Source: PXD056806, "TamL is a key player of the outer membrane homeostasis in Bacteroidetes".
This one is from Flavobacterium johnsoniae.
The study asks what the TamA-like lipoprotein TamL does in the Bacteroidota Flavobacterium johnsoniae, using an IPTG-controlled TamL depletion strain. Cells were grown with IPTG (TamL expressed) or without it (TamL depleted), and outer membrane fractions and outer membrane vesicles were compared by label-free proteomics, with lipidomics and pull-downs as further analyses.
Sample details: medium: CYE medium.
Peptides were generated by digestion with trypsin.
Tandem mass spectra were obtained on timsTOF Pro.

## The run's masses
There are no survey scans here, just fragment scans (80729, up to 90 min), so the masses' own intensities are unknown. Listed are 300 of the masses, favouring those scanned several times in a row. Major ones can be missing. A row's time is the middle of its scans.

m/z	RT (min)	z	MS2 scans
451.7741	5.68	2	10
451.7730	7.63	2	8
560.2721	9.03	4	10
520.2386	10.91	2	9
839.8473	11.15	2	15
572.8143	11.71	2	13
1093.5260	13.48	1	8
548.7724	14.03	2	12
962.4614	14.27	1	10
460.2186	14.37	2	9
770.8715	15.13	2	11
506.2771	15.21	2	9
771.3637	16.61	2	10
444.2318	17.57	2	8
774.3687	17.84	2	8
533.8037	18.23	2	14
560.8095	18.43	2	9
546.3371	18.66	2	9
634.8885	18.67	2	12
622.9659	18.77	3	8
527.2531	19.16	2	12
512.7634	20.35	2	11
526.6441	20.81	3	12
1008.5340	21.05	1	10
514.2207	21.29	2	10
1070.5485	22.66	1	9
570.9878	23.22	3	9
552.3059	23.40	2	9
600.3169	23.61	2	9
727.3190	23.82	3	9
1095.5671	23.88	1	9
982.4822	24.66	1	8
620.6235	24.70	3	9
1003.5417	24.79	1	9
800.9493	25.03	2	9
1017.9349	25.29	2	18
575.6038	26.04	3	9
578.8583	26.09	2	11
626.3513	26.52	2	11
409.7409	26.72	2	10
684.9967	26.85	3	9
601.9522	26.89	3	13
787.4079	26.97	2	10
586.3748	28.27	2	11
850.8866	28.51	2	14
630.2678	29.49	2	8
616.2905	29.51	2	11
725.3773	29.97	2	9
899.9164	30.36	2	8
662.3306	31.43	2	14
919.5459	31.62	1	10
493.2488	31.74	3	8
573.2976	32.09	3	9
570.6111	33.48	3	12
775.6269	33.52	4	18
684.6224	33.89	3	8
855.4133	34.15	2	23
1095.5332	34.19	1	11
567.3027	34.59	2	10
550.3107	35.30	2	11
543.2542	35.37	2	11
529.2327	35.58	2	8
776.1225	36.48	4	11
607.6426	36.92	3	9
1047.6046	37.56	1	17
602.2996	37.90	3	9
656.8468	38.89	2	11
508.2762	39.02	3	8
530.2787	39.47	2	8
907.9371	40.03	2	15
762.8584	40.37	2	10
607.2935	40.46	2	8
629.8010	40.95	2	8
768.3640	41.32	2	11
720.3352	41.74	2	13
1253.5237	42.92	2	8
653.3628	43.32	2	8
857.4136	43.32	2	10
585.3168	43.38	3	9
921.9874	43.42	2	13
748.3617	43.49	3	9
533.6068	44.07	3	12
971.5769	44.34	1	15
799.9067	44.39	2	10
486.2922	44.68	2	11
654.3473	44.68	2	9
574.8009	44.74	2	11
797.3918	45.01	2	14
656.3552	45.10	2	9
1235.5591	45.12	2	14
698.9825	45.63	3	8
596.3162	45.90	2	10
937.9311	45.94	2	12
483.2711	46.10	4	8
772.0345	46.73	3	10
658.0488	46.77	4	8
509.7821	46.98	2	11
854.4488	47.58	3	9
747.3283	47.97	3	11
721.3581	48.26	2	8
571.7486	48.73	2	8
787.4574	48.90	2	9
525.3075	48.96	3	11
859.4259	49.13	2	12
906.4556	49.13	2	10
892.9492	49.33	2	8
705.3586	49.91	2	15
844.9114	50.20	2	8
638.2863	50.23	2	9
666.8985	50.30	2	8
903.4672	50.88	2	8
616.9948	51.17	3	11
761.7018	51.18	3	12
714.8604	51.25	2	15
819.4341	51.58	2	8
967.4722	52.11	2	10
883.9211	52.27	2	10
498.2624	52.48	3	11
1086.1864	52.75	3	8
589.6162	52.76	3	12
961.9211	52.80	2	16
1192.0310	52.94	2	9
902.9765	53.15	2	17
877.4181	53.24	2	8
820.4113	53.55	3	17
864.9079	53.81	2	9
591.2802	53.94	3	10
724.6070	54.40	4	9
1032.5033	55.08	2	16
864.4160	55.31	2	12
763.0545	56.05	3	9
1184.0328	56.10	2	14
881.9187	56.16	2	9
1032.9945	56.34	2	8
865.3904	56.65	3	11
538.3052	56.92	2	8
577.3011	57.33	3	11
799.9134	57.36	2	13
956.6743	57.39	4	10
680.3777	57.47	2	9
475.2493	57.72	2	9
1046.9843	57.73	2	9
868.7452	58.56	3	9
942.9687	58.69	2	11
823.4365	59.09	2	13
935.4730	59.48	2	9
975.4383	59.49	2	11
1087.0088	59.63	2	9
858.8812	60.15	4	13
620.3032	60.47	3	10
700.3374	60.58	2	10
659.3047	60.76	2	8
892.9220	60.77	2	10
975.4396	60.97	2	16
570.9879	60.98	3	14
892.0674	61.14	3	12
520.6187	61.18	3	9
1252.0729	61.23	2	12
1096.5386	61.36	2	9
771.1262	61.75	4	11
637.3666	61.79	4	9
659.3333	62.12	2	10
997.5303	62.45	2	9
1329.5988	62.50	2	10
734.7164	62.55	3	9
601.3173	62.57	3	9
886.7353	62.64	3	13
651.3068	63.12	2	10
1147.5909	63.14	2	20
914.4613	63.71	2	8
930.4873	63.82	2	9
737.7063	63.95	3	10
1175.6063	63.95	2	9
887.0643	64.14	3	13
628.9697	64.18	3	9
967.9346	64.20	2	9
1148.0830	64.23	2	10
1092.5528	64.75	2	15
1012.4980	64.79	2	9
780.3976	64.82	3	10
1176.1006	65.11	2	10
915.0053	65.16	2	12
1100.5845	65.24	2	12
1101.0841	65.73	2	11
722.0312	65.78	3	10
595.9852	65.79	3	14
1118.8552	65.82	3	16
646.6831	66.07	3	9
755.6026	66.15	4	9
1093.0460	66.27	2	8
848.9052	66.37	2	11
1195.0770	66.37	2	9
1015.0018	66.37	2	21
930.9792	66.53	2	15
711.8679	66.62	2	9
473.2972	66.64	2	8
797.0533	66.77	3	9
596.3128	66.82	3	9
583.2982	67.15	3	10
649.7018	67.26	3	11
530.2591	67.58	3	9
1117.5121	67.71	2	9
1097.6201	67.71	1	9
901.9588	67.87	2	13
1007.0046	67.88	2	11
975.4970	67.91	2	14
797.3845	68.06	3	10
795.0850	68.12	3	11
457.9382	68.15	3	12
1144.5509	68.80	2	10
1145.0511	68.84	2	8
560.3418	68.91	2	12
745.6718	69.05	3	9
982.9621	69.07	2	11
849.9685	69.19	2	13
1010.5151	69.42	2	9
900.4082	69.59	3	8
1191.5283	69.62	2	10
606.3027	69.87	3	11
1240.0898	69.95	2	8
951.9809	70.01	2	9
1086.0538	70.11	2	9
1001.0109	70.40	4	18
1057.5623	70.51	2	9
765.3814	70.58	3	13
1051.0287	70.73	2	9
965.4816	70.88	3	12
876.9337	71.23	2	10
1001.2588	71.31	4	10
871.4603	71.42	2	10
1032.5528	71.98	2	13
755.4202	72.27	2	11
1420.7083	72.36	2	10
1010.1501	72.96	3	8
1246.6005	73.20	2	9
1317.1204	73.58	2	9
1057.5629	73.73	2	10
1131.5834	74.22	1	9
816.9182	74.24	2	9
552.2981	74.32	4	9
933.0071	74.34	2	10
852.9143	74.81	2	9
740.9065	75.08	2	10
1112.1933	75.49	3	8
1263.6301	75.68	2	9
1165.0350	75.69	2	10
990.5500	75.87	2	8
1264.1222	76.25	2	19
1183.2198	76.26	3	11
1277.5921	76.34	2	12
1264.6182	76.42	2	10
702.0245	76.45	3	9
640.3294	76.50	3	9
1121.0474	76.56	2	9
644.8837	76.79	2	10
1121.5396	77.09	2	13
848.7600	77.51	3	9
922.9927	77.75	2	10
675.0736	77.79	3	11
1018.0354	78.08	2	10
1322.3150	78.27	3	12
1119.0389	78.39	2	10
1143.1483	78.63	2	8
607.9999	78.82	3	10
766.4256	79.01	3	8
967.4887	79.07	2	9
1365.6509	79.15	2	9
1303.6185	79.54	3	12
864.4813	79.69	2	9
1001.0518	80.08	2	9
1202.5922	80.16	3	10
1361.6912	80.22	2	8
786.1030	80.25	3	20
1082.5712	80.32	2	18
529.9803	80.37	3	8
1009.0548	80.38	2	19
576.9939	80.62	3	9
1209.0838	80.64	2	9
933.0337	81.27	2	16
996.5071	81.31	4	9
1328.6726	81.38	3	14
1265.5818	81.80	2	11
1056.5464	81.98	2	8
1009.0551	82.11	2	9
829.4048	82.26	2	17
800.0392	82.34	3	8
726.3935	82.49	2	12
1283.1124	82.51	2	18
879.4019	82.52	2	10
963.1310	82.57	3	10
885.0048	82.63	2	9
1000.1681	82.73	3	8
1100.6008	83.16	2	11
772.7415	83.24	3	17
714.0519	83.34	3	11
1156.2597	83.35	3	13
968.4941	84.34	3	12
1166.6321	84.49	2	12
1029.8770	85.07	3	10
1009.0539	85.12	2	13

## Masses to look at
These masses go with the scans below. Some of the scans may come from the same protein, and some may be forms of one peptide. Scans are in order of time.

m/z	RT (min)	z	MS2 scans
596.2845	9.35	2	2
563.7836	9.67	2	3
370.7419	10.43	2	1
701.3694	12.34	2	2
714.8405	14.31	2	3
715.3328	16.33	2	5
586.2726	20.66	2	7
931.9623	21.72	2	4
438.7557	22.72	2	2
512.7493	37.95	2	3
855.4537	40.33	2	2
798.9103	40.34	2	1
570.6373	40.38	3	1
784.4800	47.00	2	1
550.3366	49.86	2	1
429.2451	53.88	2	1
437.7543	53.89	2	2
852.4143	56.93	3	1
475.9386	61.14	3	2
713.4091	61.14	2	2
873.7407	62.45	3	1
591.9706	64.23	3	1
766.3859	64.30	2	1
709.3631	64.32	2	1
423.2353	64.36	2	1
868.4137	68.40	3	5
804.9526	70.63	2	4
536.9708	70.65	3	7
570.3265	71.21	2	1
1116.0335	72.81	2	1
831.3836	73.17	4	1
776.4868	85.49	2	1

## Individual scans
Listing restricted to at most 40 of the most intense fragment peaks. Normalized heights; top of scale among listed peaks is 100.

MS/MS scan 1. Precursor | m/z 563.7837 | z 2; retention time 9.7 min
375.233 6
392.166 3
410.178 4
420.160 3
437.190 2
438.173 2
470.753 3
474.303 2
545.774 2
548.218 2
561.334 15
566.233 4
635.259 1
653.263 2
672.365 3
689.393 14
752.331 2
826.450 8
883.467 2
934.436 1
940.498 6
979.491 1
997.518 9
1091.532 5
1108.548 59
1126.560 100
Peak labels: 375.23 -> y3+, 410.18 -> a5+, 420.16 -> b5-H2O+, 438.17 -> b5+, 470.75 -> y9++, 474.30 -> y4+, 548.22 -> b6-H2O+, 561.33 -> y5+, 566.23 -> b6+, 635.26 -> b7-H2O+, 653.26 -> b7+, 672.37 -> y6-NH3+, 689.39 -> y6+, 752.33 -> b8+, 826.45 -> y7+, 883.47 -> y8+, 934.44 -> b10-H2O+, 940.50 -> y9+, 997.52 -> y10+, 1126.56 -> parent+
ID: EGGGHQSVSLR 99%

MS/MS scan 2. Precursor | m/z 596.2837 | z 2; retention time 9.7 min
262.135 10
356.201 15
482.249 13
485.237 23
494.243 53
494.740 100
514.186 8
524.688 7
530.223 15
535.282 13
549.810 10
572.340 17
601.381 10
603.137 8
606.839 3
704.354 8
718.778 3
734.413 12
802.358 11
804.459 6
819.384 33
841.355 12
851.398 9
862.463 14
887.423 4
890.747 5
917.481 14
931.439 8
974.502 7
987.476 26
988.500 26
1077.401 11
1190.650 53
Peak labels: 262.14 -> y2+, 485.24 -> y9-H2O++, 494.24 -> y9++, 704.35 -> y6+, 802.36 -> y7-NH3+, 819.38 -> y7+, 987.48 -> y9+
ID: GFPADKNAEDK 90%

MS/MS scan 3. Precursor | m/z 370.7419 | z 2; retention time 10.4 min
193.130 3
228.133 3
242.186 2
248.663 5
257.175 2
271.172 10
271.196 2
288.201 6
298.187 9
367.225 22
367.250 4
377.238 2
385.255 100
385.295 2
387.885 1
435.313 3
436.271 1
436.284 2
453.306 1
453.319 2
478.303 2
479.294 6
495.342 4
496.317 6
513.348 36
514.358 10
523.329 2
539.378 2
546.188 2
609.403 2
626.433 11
Peak labels: 228.13 -> b3+, 242.19 -> int. LK, 248.66 -> y4-NH3++, 257.18 -> y4++, 271.17 -> y2-NH3+, 288.20 -> y2+, 385.26 -> y3+, 496.32 -> y4-NH3+, 513.35 -> y4+, 609.40 -> y5-NH3+, 626.43 -> y5+
ID: GGLKPIR 99%

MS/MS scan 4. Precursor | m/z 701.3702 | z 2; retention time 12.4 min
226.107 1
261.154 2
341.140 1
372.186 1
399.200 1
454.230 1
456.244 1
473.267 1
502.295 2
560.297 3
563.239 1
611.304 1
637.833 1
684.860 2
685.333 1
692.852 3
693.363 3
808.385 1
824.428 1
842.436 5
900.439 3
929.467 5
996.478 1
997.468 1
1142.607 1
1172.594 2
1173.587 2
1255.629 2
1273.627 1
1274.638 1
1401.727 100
Peak labels: 261.15 -> y2+, 372.19 -> y3-NH3+, 454.23 -> int. PQDI, 456.24 -> b5-NH3+, 473.27 -> b5+, 502.30 -> y4+, 560.30 -> b6+, 692.85 -> parent-NH3++, 824.43 -> y7-H2O+, 842.44 -> y7+, 900.44 -> b9+, 929.47 -> y8+, 1172.59 -> y11+, 1255.63 -> b12+, 1273.63 -> y12+, 1274.64 -> y12+ M+1, 1401.73 -> parent+
ID: KTSGVSPQDIQNK 99%

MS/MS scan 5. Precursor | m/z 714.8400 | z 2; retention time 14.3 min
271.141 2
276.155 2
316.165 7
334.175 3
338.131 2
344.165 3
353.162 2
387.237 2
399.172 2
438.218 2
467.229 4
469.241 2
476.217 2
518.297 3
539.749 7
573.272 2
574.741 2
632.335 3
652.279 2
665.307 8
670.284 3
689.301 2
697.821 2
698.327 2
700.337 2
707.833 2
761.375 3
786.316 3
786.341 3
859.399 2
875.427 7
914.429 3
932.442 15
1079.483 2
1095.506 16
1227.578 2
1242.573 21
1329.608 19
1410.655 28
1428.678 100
Peak labels: 276.16 -> y2+, 316.17 -> b3-H2O+, 334.18 -> b3+, 438.22 -> y7++, 518.30 -> y4+, 539.75 -> y9-NH3++, 632.34 -> y5+, 665.31 -> y11++, 761.38 -> y6+, 875.43 -> y7+, 914.43 -> y8-H2O+, 932.44 -> y8+, 1095.51 -> y9+, 1242.57 -> y10+, 1329.61 -> y11+, 1428.68 -> parent+
ID: VSFYGNENNKEK 99%

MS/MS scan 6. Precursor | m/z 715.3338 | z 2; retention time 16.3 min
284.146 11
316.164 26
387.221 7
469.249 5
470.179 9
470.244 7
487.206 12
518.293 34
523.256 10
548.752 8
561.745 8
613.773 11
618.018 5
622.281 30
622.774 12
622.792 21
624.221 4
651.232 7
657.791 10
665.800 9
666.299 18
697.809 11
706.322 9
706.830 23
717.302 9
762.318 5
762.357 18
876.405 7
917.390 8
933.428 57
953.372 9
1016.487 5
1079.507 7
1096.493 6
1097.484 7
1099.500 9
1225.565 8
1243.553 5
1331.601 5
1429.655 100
Compared with scan 5, the neutral mass is about 0.99 Da heavier. Recurring here: that scan's y4+. Shifted by that mass: scan 5's y6+ to 762.36, y7+ to 876.41, y8+ to 933.43, y9+ to 1096.49, y10+ to 1243.55.
Peak labels: 316.16 -> b3-H2O+, 387.22 -> y3-NH3+, 518.29 -> y4+, 548.75 -> y9++, 613.77 -> y10-NH3++, 622.28 -> y10++, 665.80 -> y11++, 706.32 -> parent-H2O++, 706.83 -> parent-NH3++, 762.36 -> y6+, 876.41 -> y7+, 933.43 -> y8+, 1096.49 -> y9+, 1225.57 -> y10-H2O+, 1243.55 -> y10+, 1429.66 -> parent+
ID: VSFYGNEN[Deamidated]NKEK 95%

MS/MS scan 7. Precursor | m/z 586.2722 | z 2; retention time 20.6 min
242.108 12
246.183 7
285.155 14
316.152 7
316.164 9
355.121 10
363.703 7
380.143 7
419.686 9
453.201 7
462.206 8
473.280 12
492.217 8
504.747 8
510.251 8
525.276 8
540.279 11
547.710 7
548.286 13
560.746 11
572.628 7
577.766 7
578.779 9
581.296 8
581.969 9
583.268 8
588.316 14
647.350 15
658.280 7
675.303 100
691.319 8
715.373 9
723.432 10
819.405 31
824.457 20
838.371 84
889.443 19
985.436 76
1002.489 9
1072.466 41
Against scan 5, the neutral mass is about 257.14 Da lighter. Moved by the same mass: that scan's y8+ to 675.30 (y6+ here), y9+ to 838.37 (y7+ here), y10+ to 985.44 (y8+ here), y11+ to 1072.47 (y9+ here).
Peak labels: 316.16 -> b3-H2O+, 419.69 -> y7++, 658.28 -> y6-NH3+, 675.30 -> y6+, 838.37 -> y7+, 985.44 -> y8+, 1072.47 -> y9+
ID: VSFYGNENNK 90%

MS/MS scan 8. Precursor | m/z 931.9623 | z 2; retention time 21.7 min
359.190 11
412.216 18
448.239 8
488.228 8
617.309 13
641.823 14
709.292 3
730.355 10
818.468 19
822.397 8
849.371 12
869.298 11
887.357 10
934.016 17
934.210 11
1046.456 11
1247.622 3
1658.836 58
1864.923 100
Peak labels: 448.24 -> y4+, 730.36 -> b7+, 818.47 -> y7+, 1247.62 -> y11+, 1658.84 -> y15+
ID: GFPADKNAEDKELAETK 90%

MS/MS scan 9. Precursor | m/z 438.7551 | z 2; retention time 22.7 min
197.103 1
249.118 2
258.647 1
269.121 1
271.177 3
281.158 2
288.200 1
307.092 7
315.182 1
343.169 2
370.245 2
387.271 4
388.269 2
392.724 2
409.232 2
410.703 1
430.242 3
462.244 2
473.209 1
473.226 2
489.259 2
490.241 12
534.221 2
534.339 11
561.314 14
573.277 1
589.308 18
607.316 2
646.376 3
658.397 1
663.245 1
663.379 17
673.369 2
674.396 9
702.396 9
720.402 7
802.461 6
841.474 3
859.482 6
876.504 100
Peak labels: 197.10 -> b2-NH3+, 271.18 -> y2-NH3+, 288.20 -> y2+, 315.18 -> a3+, 343.17 -> b3+, 370.25 -> y3-NH3+, 387.27 -> y3+, 430.24 -> parent-NH3++, 462.24 -> a4+, 473.21 -> b4-NH3+, 490.24 -> b4+, 534.34 -> y4+, 561.31 -> a5+, 589.31 -> b5+, 663.38 -> y5+, 674.40 -> a6+, 702.40 -> b6+, 802.46 -> y6-NH3+, 876.50 -> parent+
ID: GREFVLR 99%

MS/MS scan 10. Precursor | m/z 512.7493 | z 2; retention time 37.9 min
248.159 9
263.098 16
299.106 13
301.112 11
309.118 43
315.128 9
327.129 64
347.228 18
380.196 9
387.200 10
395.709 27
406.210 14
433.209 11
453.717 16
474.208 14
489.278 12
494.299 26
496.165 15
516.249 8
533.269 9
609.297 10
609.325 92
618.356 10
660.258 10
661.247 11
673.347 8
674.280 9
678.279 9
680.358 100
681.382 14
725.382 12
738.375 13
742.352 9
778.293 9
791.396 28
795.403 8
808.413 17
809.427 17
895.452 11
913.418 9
Peak labels: 248.16 -> y2+, 315.13 -> int. QAD, 327.13 -> b3-H2O+, 347.23 -> y3+, 395.71 -> y7-H2O++, 433.21 -> int. ADFV, 494.30 -> y4+, 609.33 -> y5+, 660.26 -> b6-H2O+, 661.25 -> b6-NH3+, 678.28 -> b6+, 680.36 -> y6+, 791.40 -> y7-NH3+, 808.41 -> y7+, 895.45 -> y8+
ID: ESQADFVTK 99%

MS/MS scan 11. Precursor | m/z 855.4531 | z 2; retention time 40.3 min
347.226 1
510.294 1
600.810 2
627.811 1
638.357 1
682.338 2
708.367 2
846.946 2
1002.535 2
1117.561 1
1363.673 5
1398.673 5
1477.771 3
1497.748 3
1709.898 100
Peak labels: 347.23 -> y3+, 510.29 -> y4+, 600.81 -> b11++, 627.81 -> y10++, 638.36 -> y5+, 682.34 -> b12++, 708.37 -> b7+, 846.95 -> parent-NH3++, 1002.54 -> y8+, 1117.56 -> y9+, 1363.67 -> b12+, 1398.67 -> y12+, 1497.75 -> y13+, 1709.90 -> parent+
ID: IVVSGHDHNLQYISK 99%

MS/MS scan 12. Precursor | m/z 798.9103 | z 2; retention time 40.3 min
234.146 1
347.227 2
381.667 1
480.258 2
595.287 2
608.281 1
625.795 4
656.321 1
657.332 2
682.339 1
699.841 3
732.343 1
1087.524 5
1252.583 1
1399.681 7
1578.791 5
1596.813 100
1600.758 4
Compared with scan 11, this peptide measures about 113.09 Da lighter. The peaks in common include scan 11's y3+. Moved by the same mass, divided by the ion's charge: scan 11's b7+ to 595.29 (b6+ here), b12++ to 625.80 (b11++ here).
Peak labels: 234.15 -> y2+, 347.23 -> y3+, 480.26 -> b5+, 595.29 -> b6+, 625.80 -> b11++, 656.32 -> y11++, 682.34 -> b12++, 699.84 -> y12++, 732.34 -> b7+, 1087.52 -> b10+, 1596.81 -> parent+
ID: VVSGHDHNLQYISK 99%

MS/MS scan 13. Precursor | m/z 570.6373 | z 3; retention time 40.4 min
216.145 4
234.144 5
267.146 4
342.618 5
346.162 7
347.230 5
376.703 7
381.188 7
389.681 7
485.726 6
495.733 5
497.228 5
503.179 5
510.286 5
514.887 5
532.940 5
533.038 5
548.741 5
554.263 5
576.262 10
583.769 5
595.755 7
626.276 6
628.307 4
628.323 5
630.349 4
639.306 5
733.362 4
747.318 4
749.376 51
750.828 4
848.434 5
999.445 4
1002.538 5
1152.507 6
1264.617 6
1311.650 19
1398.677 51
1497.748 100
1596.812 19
Same neutral mass as scan 11, at another charge and at about the same time. Recurring here: scan 11's y3+, y8+, y12+ and y13+.
Peak labels: 234.14 -> y2+, 347.23 -> y3+, 381.19 -> int. VSGH, 532.94 -> y14+++, 749.38 -> y13++, 1002.54 -> y8+, 1311.65 -> y11+, 1398.68 -> y12+, 1497.75 -> y13+, 1596.81 -> y14+
ID: IVVSGHDHNLQYISK 99%

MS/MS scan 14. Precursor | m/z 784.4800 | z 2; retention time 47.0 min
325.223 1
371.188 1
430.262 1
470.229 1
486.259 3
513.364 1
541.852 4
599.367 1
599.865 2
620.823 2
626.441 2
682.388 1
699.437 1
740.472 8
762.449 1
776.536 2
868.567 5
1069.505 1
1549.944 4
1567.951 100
Peak labels: 486.26 -> b5+, 541.85 -> y10++, 599.37 -> y11++, 626.44 -> y5+, 682.39 -> b7-H2O+, 699.44 -> y13++, 740.47 -> y7+, 868.57 -> y8+, 1567.95 -> parent+
ID: VATVDTLKGGLKPIR 90%

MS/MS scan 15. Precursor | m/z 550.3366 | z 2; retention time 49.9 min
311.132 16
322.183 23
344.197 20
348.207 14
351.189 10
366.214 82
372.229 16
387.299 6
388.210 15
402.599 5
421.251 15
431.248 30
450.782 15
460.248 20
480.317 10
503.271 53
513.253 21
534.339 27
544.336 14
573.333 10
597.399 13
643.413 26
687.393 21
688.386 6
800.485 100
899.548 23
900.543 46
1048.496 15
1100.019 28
Peak labels: 344.20 -> y6++, 366.21 -> y3+, 388.21 -> int. IHH, 503.27 -> y4+, 597.40 -> b6+, 687.39 -> y6+, 800.49 -> y7+, 899.55 -> y8+
ID: TVVLAIHHPL 95%

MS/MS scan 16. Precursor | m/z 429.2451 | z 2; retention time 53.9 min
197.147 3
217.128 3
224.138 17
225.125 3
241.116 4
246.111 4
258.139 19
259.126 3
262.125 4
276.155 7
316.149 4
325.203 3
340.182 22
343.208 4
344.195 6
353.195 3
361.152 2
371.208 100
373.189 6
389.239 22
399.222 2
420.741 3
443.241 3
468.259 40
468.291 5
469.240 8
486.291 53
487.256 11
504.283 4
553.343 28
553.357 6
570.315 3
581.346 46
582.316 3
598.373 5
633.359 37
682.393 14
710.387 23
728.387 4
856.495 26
Peak labels: 225.13 -> b2+, 259.13 -> y2-NH3+, 276.16 -> y2+, 344.20 -> a3+, 389.24 -> y3+, 469.24 -> b4+, 486.29 -> y4+, 487.26 -> int. FPLE, 633.36 -> y5+
ID: [Gln->pyro-Glu]-QLFPLEK 90%

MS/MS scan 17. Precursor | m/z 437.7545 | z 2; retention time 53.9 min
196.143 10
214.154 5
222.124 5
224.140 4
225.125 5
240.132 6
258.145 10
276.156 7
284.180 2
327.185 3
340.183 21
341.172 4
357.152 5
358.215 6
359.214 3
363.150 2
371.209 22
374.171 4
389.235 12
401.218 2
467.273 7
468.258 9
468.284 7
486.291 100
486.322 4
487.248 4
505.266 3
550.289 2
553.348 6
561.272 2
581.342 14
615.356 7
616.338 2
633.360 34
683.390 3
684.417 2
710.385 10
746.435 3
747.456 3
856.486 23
Compared with scan 16, this peptide measures about 17.02 Da heavier. The peaks in common include that scan's y2+, y3+, y4+ and y5+.
Peak labels: 214.15 -> a2+, 224.14 -> b2-H2O+, 225.13 -> b2-NH3+, 258.15 -> y2-H2O+, 276.16 -> y2+, 371.21 -> b3-H2O+, 389.24 -> y3+, 468.26 -> b4-H2O+, 468.28 -> y4-H2O+, 486.29 -> y4+, 581.34 -> b5-H2O+, 615.36 -> y5-H2O+, 616.34 -> y5-NH3+, 633.36 -> y5+, 710.39 -> b6-H2O+, 746.44 -> y6+
ID: QLFPLEK 99%

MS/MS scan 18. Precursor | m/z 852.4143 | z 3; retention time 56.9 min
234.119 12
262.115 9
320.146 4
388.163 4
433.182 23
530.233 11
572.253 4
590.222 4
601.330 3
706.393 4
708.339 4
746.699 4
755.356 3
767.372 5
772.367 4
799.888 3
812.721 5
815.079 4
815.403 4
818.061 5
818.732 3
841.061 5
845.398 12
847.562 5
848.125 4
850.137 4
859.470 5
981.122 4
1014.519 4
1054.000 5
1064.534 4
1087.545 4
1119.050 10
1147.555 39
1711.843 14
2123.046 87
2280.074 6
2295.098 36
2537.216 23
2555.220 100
Peak labels: nothing assigned
ID: unassigned

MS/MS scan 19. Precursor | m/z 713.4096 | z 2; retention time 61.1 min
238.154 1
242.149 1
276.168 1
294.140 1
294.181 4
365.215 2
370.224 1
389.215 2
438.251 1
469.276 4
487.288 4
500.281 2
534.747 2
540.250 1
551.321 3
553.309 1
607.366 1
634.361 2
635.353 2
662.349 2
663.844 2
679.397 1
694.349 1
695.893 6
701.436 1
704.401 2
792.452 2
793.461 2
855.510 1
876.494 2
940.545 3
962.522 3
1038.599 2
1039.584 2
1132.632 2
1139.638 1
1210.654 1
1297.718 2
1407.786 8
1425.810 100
Peak labels: 276.17 -> y2-H2O+, 294.18 -> y2+, 365.22 -> y3+, 438.25 -> b8++, 469.28 -> b5-H2O+, 487.29 -> b5+, 551.32 -> y5+, 634.36 -> b6+, 662.35 -> y6-NH3+, 704.40 -> parent-H2O++, 792.45 -> y7+, 962.52 -> b9+, 1038.60 -> y9+, 1132.63 -> b11+, 1139.64 -> y10+, 1297.72 -> y12+, 1425.81 -> parent+
ID: KSATVFLQSVAFK 99%

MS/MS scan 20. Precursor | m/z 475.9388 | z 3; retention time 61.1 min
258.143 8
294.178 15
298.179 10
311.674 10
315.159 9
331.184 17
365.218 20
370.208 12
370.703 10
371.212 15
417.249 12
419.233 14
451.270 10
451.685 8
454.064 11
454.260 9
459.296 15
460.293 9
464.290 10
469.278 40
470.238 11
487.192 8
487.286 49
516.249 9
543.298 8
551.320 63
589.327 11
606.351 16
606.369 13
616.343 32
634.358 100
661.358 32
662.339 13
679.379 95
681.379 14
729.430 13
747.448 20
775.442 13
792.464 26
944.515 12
The same neutral mass as scan 19, at another charge and at about the same time. The peaks in common include scan 19's b5+, b6+, y2+, y3+, y5+ and y7+.
Peak labels: 258.14 -> int. SVA, 294.18 -> y2+, 331.18 -> y6-H2O++, 365.22 -> y3+, 370.21 -> b4-H2O+, 419.23 -> int. ATVF, 459.30 -> a5+, 464.29 -> y4+, 469.28 -> b5-H2O+, 487.29 -> b5+, 551.32 -> y5+, 616.34 -> b6-H2O+, 634.36 -> b6+, 661.36 -> y6-H2O+, 662.34 -> y6-NH3+, 679.38 -> y6+, 729.43 -> b7-H2O+, 747.45 -> b7+, 775.44 -> y7-NH3+, 792.46 -> y7+, 944.52 -> b9-H2O+
ID: KSATVFLQSVAFK 99%

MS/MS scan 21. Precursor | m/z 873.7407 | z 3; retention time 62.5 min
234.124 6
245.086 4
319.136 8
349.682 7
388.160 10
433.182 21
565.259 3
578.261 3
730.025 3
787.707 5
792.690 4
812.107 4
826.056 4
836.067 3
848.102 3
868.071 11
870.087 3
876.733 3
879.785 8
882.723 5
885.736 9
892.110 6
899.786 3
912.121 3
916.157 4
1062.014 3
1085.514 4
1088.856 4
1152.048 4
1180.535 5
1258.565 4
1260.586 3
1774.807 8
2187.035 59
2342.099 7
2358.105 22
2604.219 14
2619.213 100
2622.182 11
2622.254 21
Peak labels: 234.12 -> a2+, 319.14 -> b3+, 433.18 -> b4+, 868.07 -> parent-NH3+++, 1085.51 -> y19-NH3++, 2187.04 -> y19+, 2358.11 -> y21+, 2619.21 -> parent+
ID: NFGNPSNIIGTDDMM[Oxidation]LNLHKDEK 35% or NFGNPSNIIGTDDM[Oxidation]MLNLHKDEK 25%
The doubt is over which residue is modified.

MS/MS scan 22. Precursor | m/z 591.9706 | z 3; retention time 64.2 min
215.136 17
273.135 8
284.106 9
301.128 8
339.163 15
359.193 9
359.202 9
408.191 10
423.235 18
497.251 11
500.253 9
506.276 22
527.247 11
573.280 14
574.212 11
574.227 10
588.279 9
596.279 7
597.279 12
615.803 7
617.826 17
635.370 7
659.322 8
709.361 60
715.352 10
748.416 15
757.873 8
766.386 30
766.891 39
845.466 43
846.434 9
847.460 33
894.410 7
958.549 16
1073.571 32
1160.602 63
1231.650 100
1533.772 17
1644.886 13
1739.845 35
Peak labels: 215.14 -> a2+, 273.14 -> int. NW-CO, 301.13 -> int. NW, 339.16 -> b3-H2O+, 359.20 -> y3+, 423.24 -> y7++, 506.28 -> y4+, 596.28 -> b5-H2O+, 709.36 -> y12++, 748.42 -> y6+, 757.87 -> y13-NH3++, 766.39 -> y13++, 766.89 -> y13++ M+1, 845.47 -> y7+, 958.55 -> y8+, 1073.57 -> y9+, 1160.60 -> y10+, 1231.65 -> y11+
ID: EINWASDIPNKFPSR 99%

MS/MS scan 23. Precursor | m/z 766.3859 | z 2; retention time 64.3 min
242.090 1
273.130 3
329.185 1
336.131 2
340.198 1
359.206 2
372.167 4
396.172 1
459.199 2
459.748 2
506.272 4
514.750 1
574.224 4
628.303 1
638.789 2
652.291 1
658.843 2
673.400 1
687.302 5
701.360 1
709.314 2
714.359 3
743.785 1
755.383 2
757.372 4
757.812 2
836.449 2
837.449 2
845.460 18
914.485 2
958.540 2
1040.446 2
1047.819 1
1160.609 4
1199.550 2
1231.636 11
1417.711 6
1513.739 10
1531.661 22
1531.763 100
Compared with scan 22, the neutral mass is about 242.13 Da lighter. Recurring here: that scan's y3+, y4+, y7+, y8+, y10+ and y11+.
Peak labels: 273.13 -> a2+, 340.20 -> int. PNK, 359.21 -> y3+, 372.17 -> b3+, 459.20 -> b4+, 506.27 -> y4+, 574.22 -> b5+, 687.30 -> b6+, 757.37 -> parent-H2O++, 845.46 -> y7+, 958.54 -> y8+, 1160.61 -> y10+, 1231.64 -> y11+, 1417.71 -> y12+, 1531.76 -> parent+
ID: NWASDIPNKFPSR 99%

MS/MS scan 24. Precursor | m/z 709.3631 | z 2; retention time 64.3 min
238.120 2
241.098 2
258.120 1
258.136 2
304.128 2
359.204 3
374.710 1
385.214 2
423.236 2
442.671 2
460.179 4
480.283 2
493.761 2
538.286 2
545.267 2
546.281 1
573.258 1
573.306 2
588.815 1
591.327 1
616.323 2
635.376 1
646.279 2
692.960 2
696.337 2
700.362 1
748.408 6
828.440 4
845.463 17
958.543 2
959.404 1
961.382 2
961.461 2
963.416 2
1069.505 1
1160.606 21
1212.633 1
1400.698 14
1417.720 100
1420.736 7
Compared with scan 23, the neutral mass is about 114.05 Da lighter. The peaks in common include scan 23's y3+, y7+, y8+ and y10+. Shifted by that mass: that scan's b3+ to 258.12 (b2+ here), b5+ to 460.18 (b4+ here), b6+ to 573.26 (b5+ here).
Peak labels: 258.12 -> b2+, 359.20 -> y3+, 374.71 -> y6++, 423.24 -> y7++, 460.18 -> b4+, 545.27 -> a5+, 573.26 -> b5+, 616.32 -> y11++, 700.36 -> parent-H2O++, 748.41 -> y6+, 828.44 -> y7-NH3+, 845.46 -> y7+, 958.54 -> y8+, 1160.61 -> y10+, 1417.72 -> parent+
ID: WASDIPNKFPSR 99%

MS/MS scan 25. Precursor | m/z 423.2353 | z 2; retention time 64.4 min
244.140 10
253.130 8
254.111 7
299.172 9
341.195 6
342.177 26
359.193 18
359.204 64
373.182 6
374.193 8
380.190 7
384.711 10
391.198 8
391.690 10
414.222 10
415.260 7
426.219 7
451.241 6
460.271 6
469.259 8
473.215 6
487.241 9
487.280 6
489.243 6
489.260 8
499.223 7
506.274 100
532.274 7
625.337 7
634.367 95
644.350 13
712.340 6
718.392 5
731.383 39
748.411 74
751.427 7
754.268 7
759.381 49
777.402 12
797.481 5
Against scan 22, this peptide measures about 928.43 Da lighter. Recurring here: scan 22's y3+, y4+ and y6+.
Peak labels: 244.14 -> b4++, 341.20 -> y3-H2O+, 342.18 -> y3-NH3+, 359.20 -> y3+, 469.26 -> b4-H2O+, 489.24 -> y4-NH3+, 506.27 -> y4+, 634.37 -> y5+, 731.38 -> y6-NH3+, 748.41 -> y6+
ID: PNKFPSR 98%

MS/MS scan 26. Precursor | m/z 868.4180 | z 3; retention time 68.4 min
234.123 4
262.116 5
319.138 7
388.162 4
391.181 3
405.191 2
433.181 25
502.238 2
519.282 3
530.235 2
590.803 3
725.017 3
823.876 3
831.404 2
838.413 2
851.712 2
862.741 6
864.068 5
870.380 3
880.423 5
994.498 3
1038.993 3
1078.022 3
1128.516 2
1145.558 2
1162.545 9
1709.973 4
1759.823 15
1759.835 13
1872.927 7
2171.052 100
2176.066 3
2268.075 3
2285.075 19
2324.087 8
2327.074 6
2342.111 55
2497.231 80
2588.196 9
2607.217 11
Peak labels: 234.12 -> a2+, 262.12 -> b2+, 319.14 -> b3+, 391.18 -> y3+, 433.18 -> b4+, 502.24 -> a5+, 519.28 -> y4+, 530.24 -> b5+, 823.88 -> y14++, 862.74 -> parent-NH3+++, 880.42 -> y15++, 1162.55 -> y21-H2O++, 1759.84 -> y15+, 1872.93 -> y16+, 2171.05 -> y19+, 2268.08 -> y20-NH3+, 2285.08 -> y20+, 2324.09 -> y21-H2O+, 2342.11 -> y21+
ID: NFGNPSNIIGTDDMMLNLHKDEK 90%

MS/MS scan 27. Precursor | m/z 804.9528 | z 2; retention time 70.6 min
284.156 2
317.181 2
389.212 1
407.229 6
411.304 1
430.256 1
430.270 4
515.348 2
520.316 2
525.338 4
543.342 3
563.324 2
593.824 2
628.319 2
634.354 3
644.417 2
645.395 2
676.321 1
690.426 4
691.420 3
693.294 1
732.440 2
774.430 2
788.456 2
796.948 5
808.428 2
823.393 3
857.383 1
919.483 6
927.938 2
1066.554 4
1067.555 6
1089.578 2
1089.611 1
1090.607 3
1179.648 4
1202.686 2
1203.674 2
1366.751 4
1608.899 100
Peak labels: 317.18 -> b3+, 407.23 -> y3+, 430.27 -> b4+, 520.32 -> y4+, 525.34 -> b5-H2O+, 543.34 -> b5+, 634.35 -> y5+, 690.43 -> b6+, 919.48 -> y8+, 1066.55 -> y9+, 1089.58 -> b10+, 1179.65 -> y10+, 1202.69 -> b11+, 1608.90 -> parent+
ID: KSTLIFLGDNIYPK 50% or KSTLLFLGDNIYPK 50%
These differ only by I and L, which have the same mass.

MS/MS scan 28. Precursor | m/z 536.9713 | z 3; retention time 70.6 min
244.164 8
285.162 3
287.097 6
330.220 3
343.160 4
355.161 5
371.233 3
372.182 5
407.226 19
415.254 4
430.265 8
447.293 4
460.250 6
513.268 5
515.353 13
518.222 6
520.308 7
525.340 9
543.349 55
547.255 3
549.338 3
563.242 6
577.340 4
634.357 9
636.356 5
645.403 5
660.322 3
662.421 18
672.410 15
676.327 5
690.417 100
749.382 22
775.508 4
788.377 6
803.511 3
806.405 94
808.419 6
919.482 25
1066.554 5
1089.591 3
Peak labels: 244.16 -> y2+, 287.10 -> int. GDN, 343.16 -> int. DNI, 407.23 -> y3+, 415.25 -> int. STLI, 430.27 -> b4+, 460.25 -> y8++, 515.35 -> a5+, 520.31 -> y4+, 525.34 -> b5-H2O+, 543.35 -> b5+, 634.36 -> y5+, 662.42 -> a6+, 672.41 -> b6-H2O+, 690.42 -> b6+, 749.38 -> y6+, 775.51 -> a7+, 803.51 -> b7+, 806.41 -> y7+, 919.48 -> y8+, 1066.55 -> y9+, 1089.59 -> b10+
ID: KSTLIFLGDNIYPK 50% or KSTLLFLGDNIYPK 50%
These differ only by I and L, which have the same mass.

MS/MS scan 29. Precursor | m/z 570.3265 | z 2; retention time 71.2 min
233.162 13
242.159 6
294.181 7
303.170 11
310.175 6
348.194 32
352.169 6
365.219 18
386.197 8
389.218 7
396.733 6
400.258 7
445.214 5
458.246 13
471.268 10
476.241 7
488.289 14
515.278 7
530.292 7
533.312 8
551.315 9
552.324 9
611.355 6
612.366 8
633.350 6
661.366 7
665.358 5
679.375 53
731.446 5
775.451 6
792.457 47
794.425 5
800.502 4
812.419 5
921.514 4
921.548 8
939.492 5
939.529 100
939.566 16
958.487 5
Compared with scan 20, this peptide measures about 286.16 Da lighter. Shared peaks include that scan's y2+, y3+, y5+, y6+ and y7+. Moved by the same mass: that scan's b6+ to 348.19 (b3+ here).
Peak labels: 294.18 -> y2+, 348.19 -> b3+, 365.22 -> y3+, 389.22 -> int. FLQ, 396.73 -> y7++, 488.29 -> int. VFLQ, 533.31 -> y5-H2O+, 551.32 -> y5+, 661.37 -> y6-H2O+, 679.38 -> y6+, 792.46 -> y7+, 921.51 -> y8-H2O+, 939.53 -> y8+
ID: TVFLQSVAFK 99%

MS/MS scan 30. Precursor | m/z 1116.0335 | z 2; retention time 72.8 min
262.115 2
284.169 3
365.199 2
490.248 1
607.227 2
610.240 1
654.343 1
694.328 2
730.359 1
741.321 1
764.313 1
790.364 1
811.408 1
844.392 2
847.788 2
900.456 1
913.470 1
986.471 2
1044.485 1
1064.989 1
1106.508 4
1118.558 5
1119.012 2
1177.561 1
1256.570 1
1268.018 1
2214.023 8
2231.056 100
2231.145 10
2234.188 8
Peak labels: 262.12 -> b2+, 284.17 -> y2+, 694.33 -> y12++, 844.39 -> b8+, 1256.57 -> y11-H2O+, 2231.06 -> parent+
ID: NFGNPSNIIGTDDMMLNLHK 60%

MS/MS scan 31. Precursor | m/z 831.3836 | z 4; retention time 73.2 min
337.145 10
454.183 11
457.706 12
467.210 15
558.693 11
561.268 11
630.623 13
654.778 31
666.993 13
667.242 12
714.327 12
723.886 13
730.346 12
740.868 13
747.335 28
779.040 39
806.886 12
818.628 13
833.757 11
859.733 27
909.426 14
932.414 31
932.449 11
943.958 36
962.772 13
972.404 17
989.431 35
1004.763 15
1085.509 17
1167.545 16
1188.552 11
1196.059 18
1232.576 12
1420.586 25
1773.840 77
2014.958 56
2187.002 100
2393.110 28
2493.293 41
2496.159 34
Peak labels: 747.34 -> b7+, 932.41 -> b9+, 943.96 -> y16++, 972.40 -> b10-NH3+, 989.43 -> b10+, 1085.51 -> y19-NH3++, 1167.55 -> y20++, 1196.06 -> y21++, 1773.84 -> y15+, 2014.96 -> y17+, 2187.00 -> y19+
ID: QN[Deamidated]GLGEFNAGFGDQLYMVEERPADNHLDGK 55%

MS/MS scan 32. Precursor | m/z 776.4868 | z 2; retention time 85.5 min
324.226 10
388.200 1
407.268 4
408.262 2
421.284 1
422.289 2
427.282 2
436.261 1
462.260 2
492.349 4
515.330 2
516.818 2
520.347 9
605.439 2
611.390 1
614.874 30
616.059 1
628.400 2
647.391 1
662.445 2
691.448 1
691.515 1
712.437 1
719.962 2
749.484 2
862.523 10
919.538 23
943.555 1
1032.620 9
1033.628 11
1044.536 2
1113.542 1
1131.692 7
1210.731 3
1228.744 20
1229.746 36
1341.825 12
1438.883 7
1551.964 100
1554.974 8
Peak labels: 324.23 -> b3+, 407.27 -> int. PLPV, 421.28 -> b4+, 515.33 -> y4+, 516.82 -> y9++, 520.35 -> b5+, 611.39 -> y5-NH3+, 614.87 -> y11++, 862.52 -> y7+, 919.54 -> y8+, 1032.62 -> y9+, 1033.63 -> y9+ M+1, 1131.69 -> y10+, 1210.73 -> y11-H2O+, 1228.74 -> y11+, 1341.83 -> y12+, 1438.88 -> y13+, 1551.96 -> parent+
ID: IPLPVIGSFINLLR 99%

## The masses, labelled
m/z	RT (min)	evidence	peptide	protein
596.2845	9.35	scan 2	GFPADKNAEDK	Metallophosphoesterase (A5FA43)
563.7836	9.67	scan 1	EGGGHQSVSLR	Metallophosphoesterase (A5FA43)
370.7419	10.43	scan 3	GGLKPIR	Metallophosphoesterase (A5FA43)
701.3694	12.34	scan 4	KTSGVSPQDIQNK	Metallophosphoesterase (A5FA43)
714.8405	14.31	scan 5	VSFYGNENNKEK	Metallophosphoesterase (A5FA43)
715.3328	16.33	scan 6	VSFYGNEN[Deamidated]NKEK	Metallophosphoesterase (A5FA43)
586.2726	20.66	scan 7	VSFYGNENNK	Metallophosphoesterase (A5FA43)
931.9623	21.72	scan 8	GFPADKNAEDKELAETK	Metallophosphoesterase (A5FA43)
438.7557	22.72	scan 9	GREFVLR	Metallophosphoesterase (A5FA43)
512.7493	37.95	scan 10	ESQADFVTK	Metallophosphoesterase (A5FA43)
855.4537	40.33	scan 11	IVVSGHDHNLQYISK	Metallophosphoesterase (A5FA43)
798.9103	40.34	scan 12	VVSGHDHNLQYISK	Metallophosphoesterase (A5FA43)
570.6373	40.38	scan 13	IVVSGHDHNLQYISK	Metallophosphoesterase (A5FA43)
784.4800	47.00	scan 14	VATVDTLKGGLKPIR	Metallophosphoesterase (A5FA43)
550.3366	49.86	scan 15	TVVLAIHHPL	Metallophosphoesterase (A5FA43)
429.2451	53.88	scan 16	[Gln->pyro-Glu]-QLFPLEK	Metallophosphoesterase (A5FA43)
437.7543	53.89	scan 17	QLFPLEK	Metallophosphoesterase (A5FA43)
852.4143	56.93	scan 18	unknown	-
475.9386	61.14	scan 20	KSATVFLQSVAFK	Metallophosphoesterase (A5FA43)
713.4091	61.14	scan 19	KSATVFLQSVAFK	Metallophosphoesterase (A5FA43)
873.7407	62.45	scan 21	NFGNPSNIIGTDDMM[Oxidation]LNLHKDEK (only a guess)	Metallophosphoesterase (A5FA43), if the peptide is right
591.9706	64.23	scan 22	EINWASDIPNKFPSR	Metallophosphoesterase (A5FA43)
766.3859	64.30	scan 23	NWASDIPNKFPSR	Metallophosphoesterase (A5FA43)
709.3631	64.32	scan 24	WASDIPNKFPSR	Metallophosphoesterase (A5FA43)
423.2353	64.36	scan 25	PNKFPSR	Metallophosphoesterase (A5FA43)
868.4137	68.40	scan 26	NFGNPSNIIGTDDMMLNLHKDEK	Metallophosphoesterase (A5FA43)
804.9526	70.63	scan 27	KSTLIFLGDNIYPK (I or L uncertain)	Metallophosphoesterase (A5FA43)
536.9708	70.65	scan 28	KSTLIFLGDNIYPK (I or L uncertain)	Metallophosphoesterase (A5FA43)
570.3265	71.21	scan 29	TVFLQSVAFK	Metallophosphoesterase (A5FA43)
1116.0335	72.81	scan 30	NFGNPSNIIGTDDMMLNLHK (uncertain)	Metallophosphoesterase (A5FA43), if the peptide is right
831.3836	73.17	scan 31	QN[Deamidated]GLGEFNAGFGDQLYMVEERPADNHLDGK (uncertain)	Metallophosphoesterase (A5FA43), if the peptide is right
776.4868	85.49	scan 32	IPLPVIGSFINLLR	Metallophosphoesterase (A5FA43)

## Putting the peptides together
- Scans 1, 2, 3, 4, 5, 6, 7, 8, 9, 10, 11, 12, 13, 14, 15, 16, 17, 19, 20, 22, 23, 24, 25, 26, 27, 28, 29 and 32: 23 peptides of Metallophosphoesterase (Fjoh_4929, A5FA43). These scans cover residues 89-119, 151-159, 231-240, 255-261, 263-289, 309-323, 368-379, 391-405, 442-467, 473-479, 483-495 and 579-601 of its 1243 residues. Scans 21, 30 and 31 may belong here too.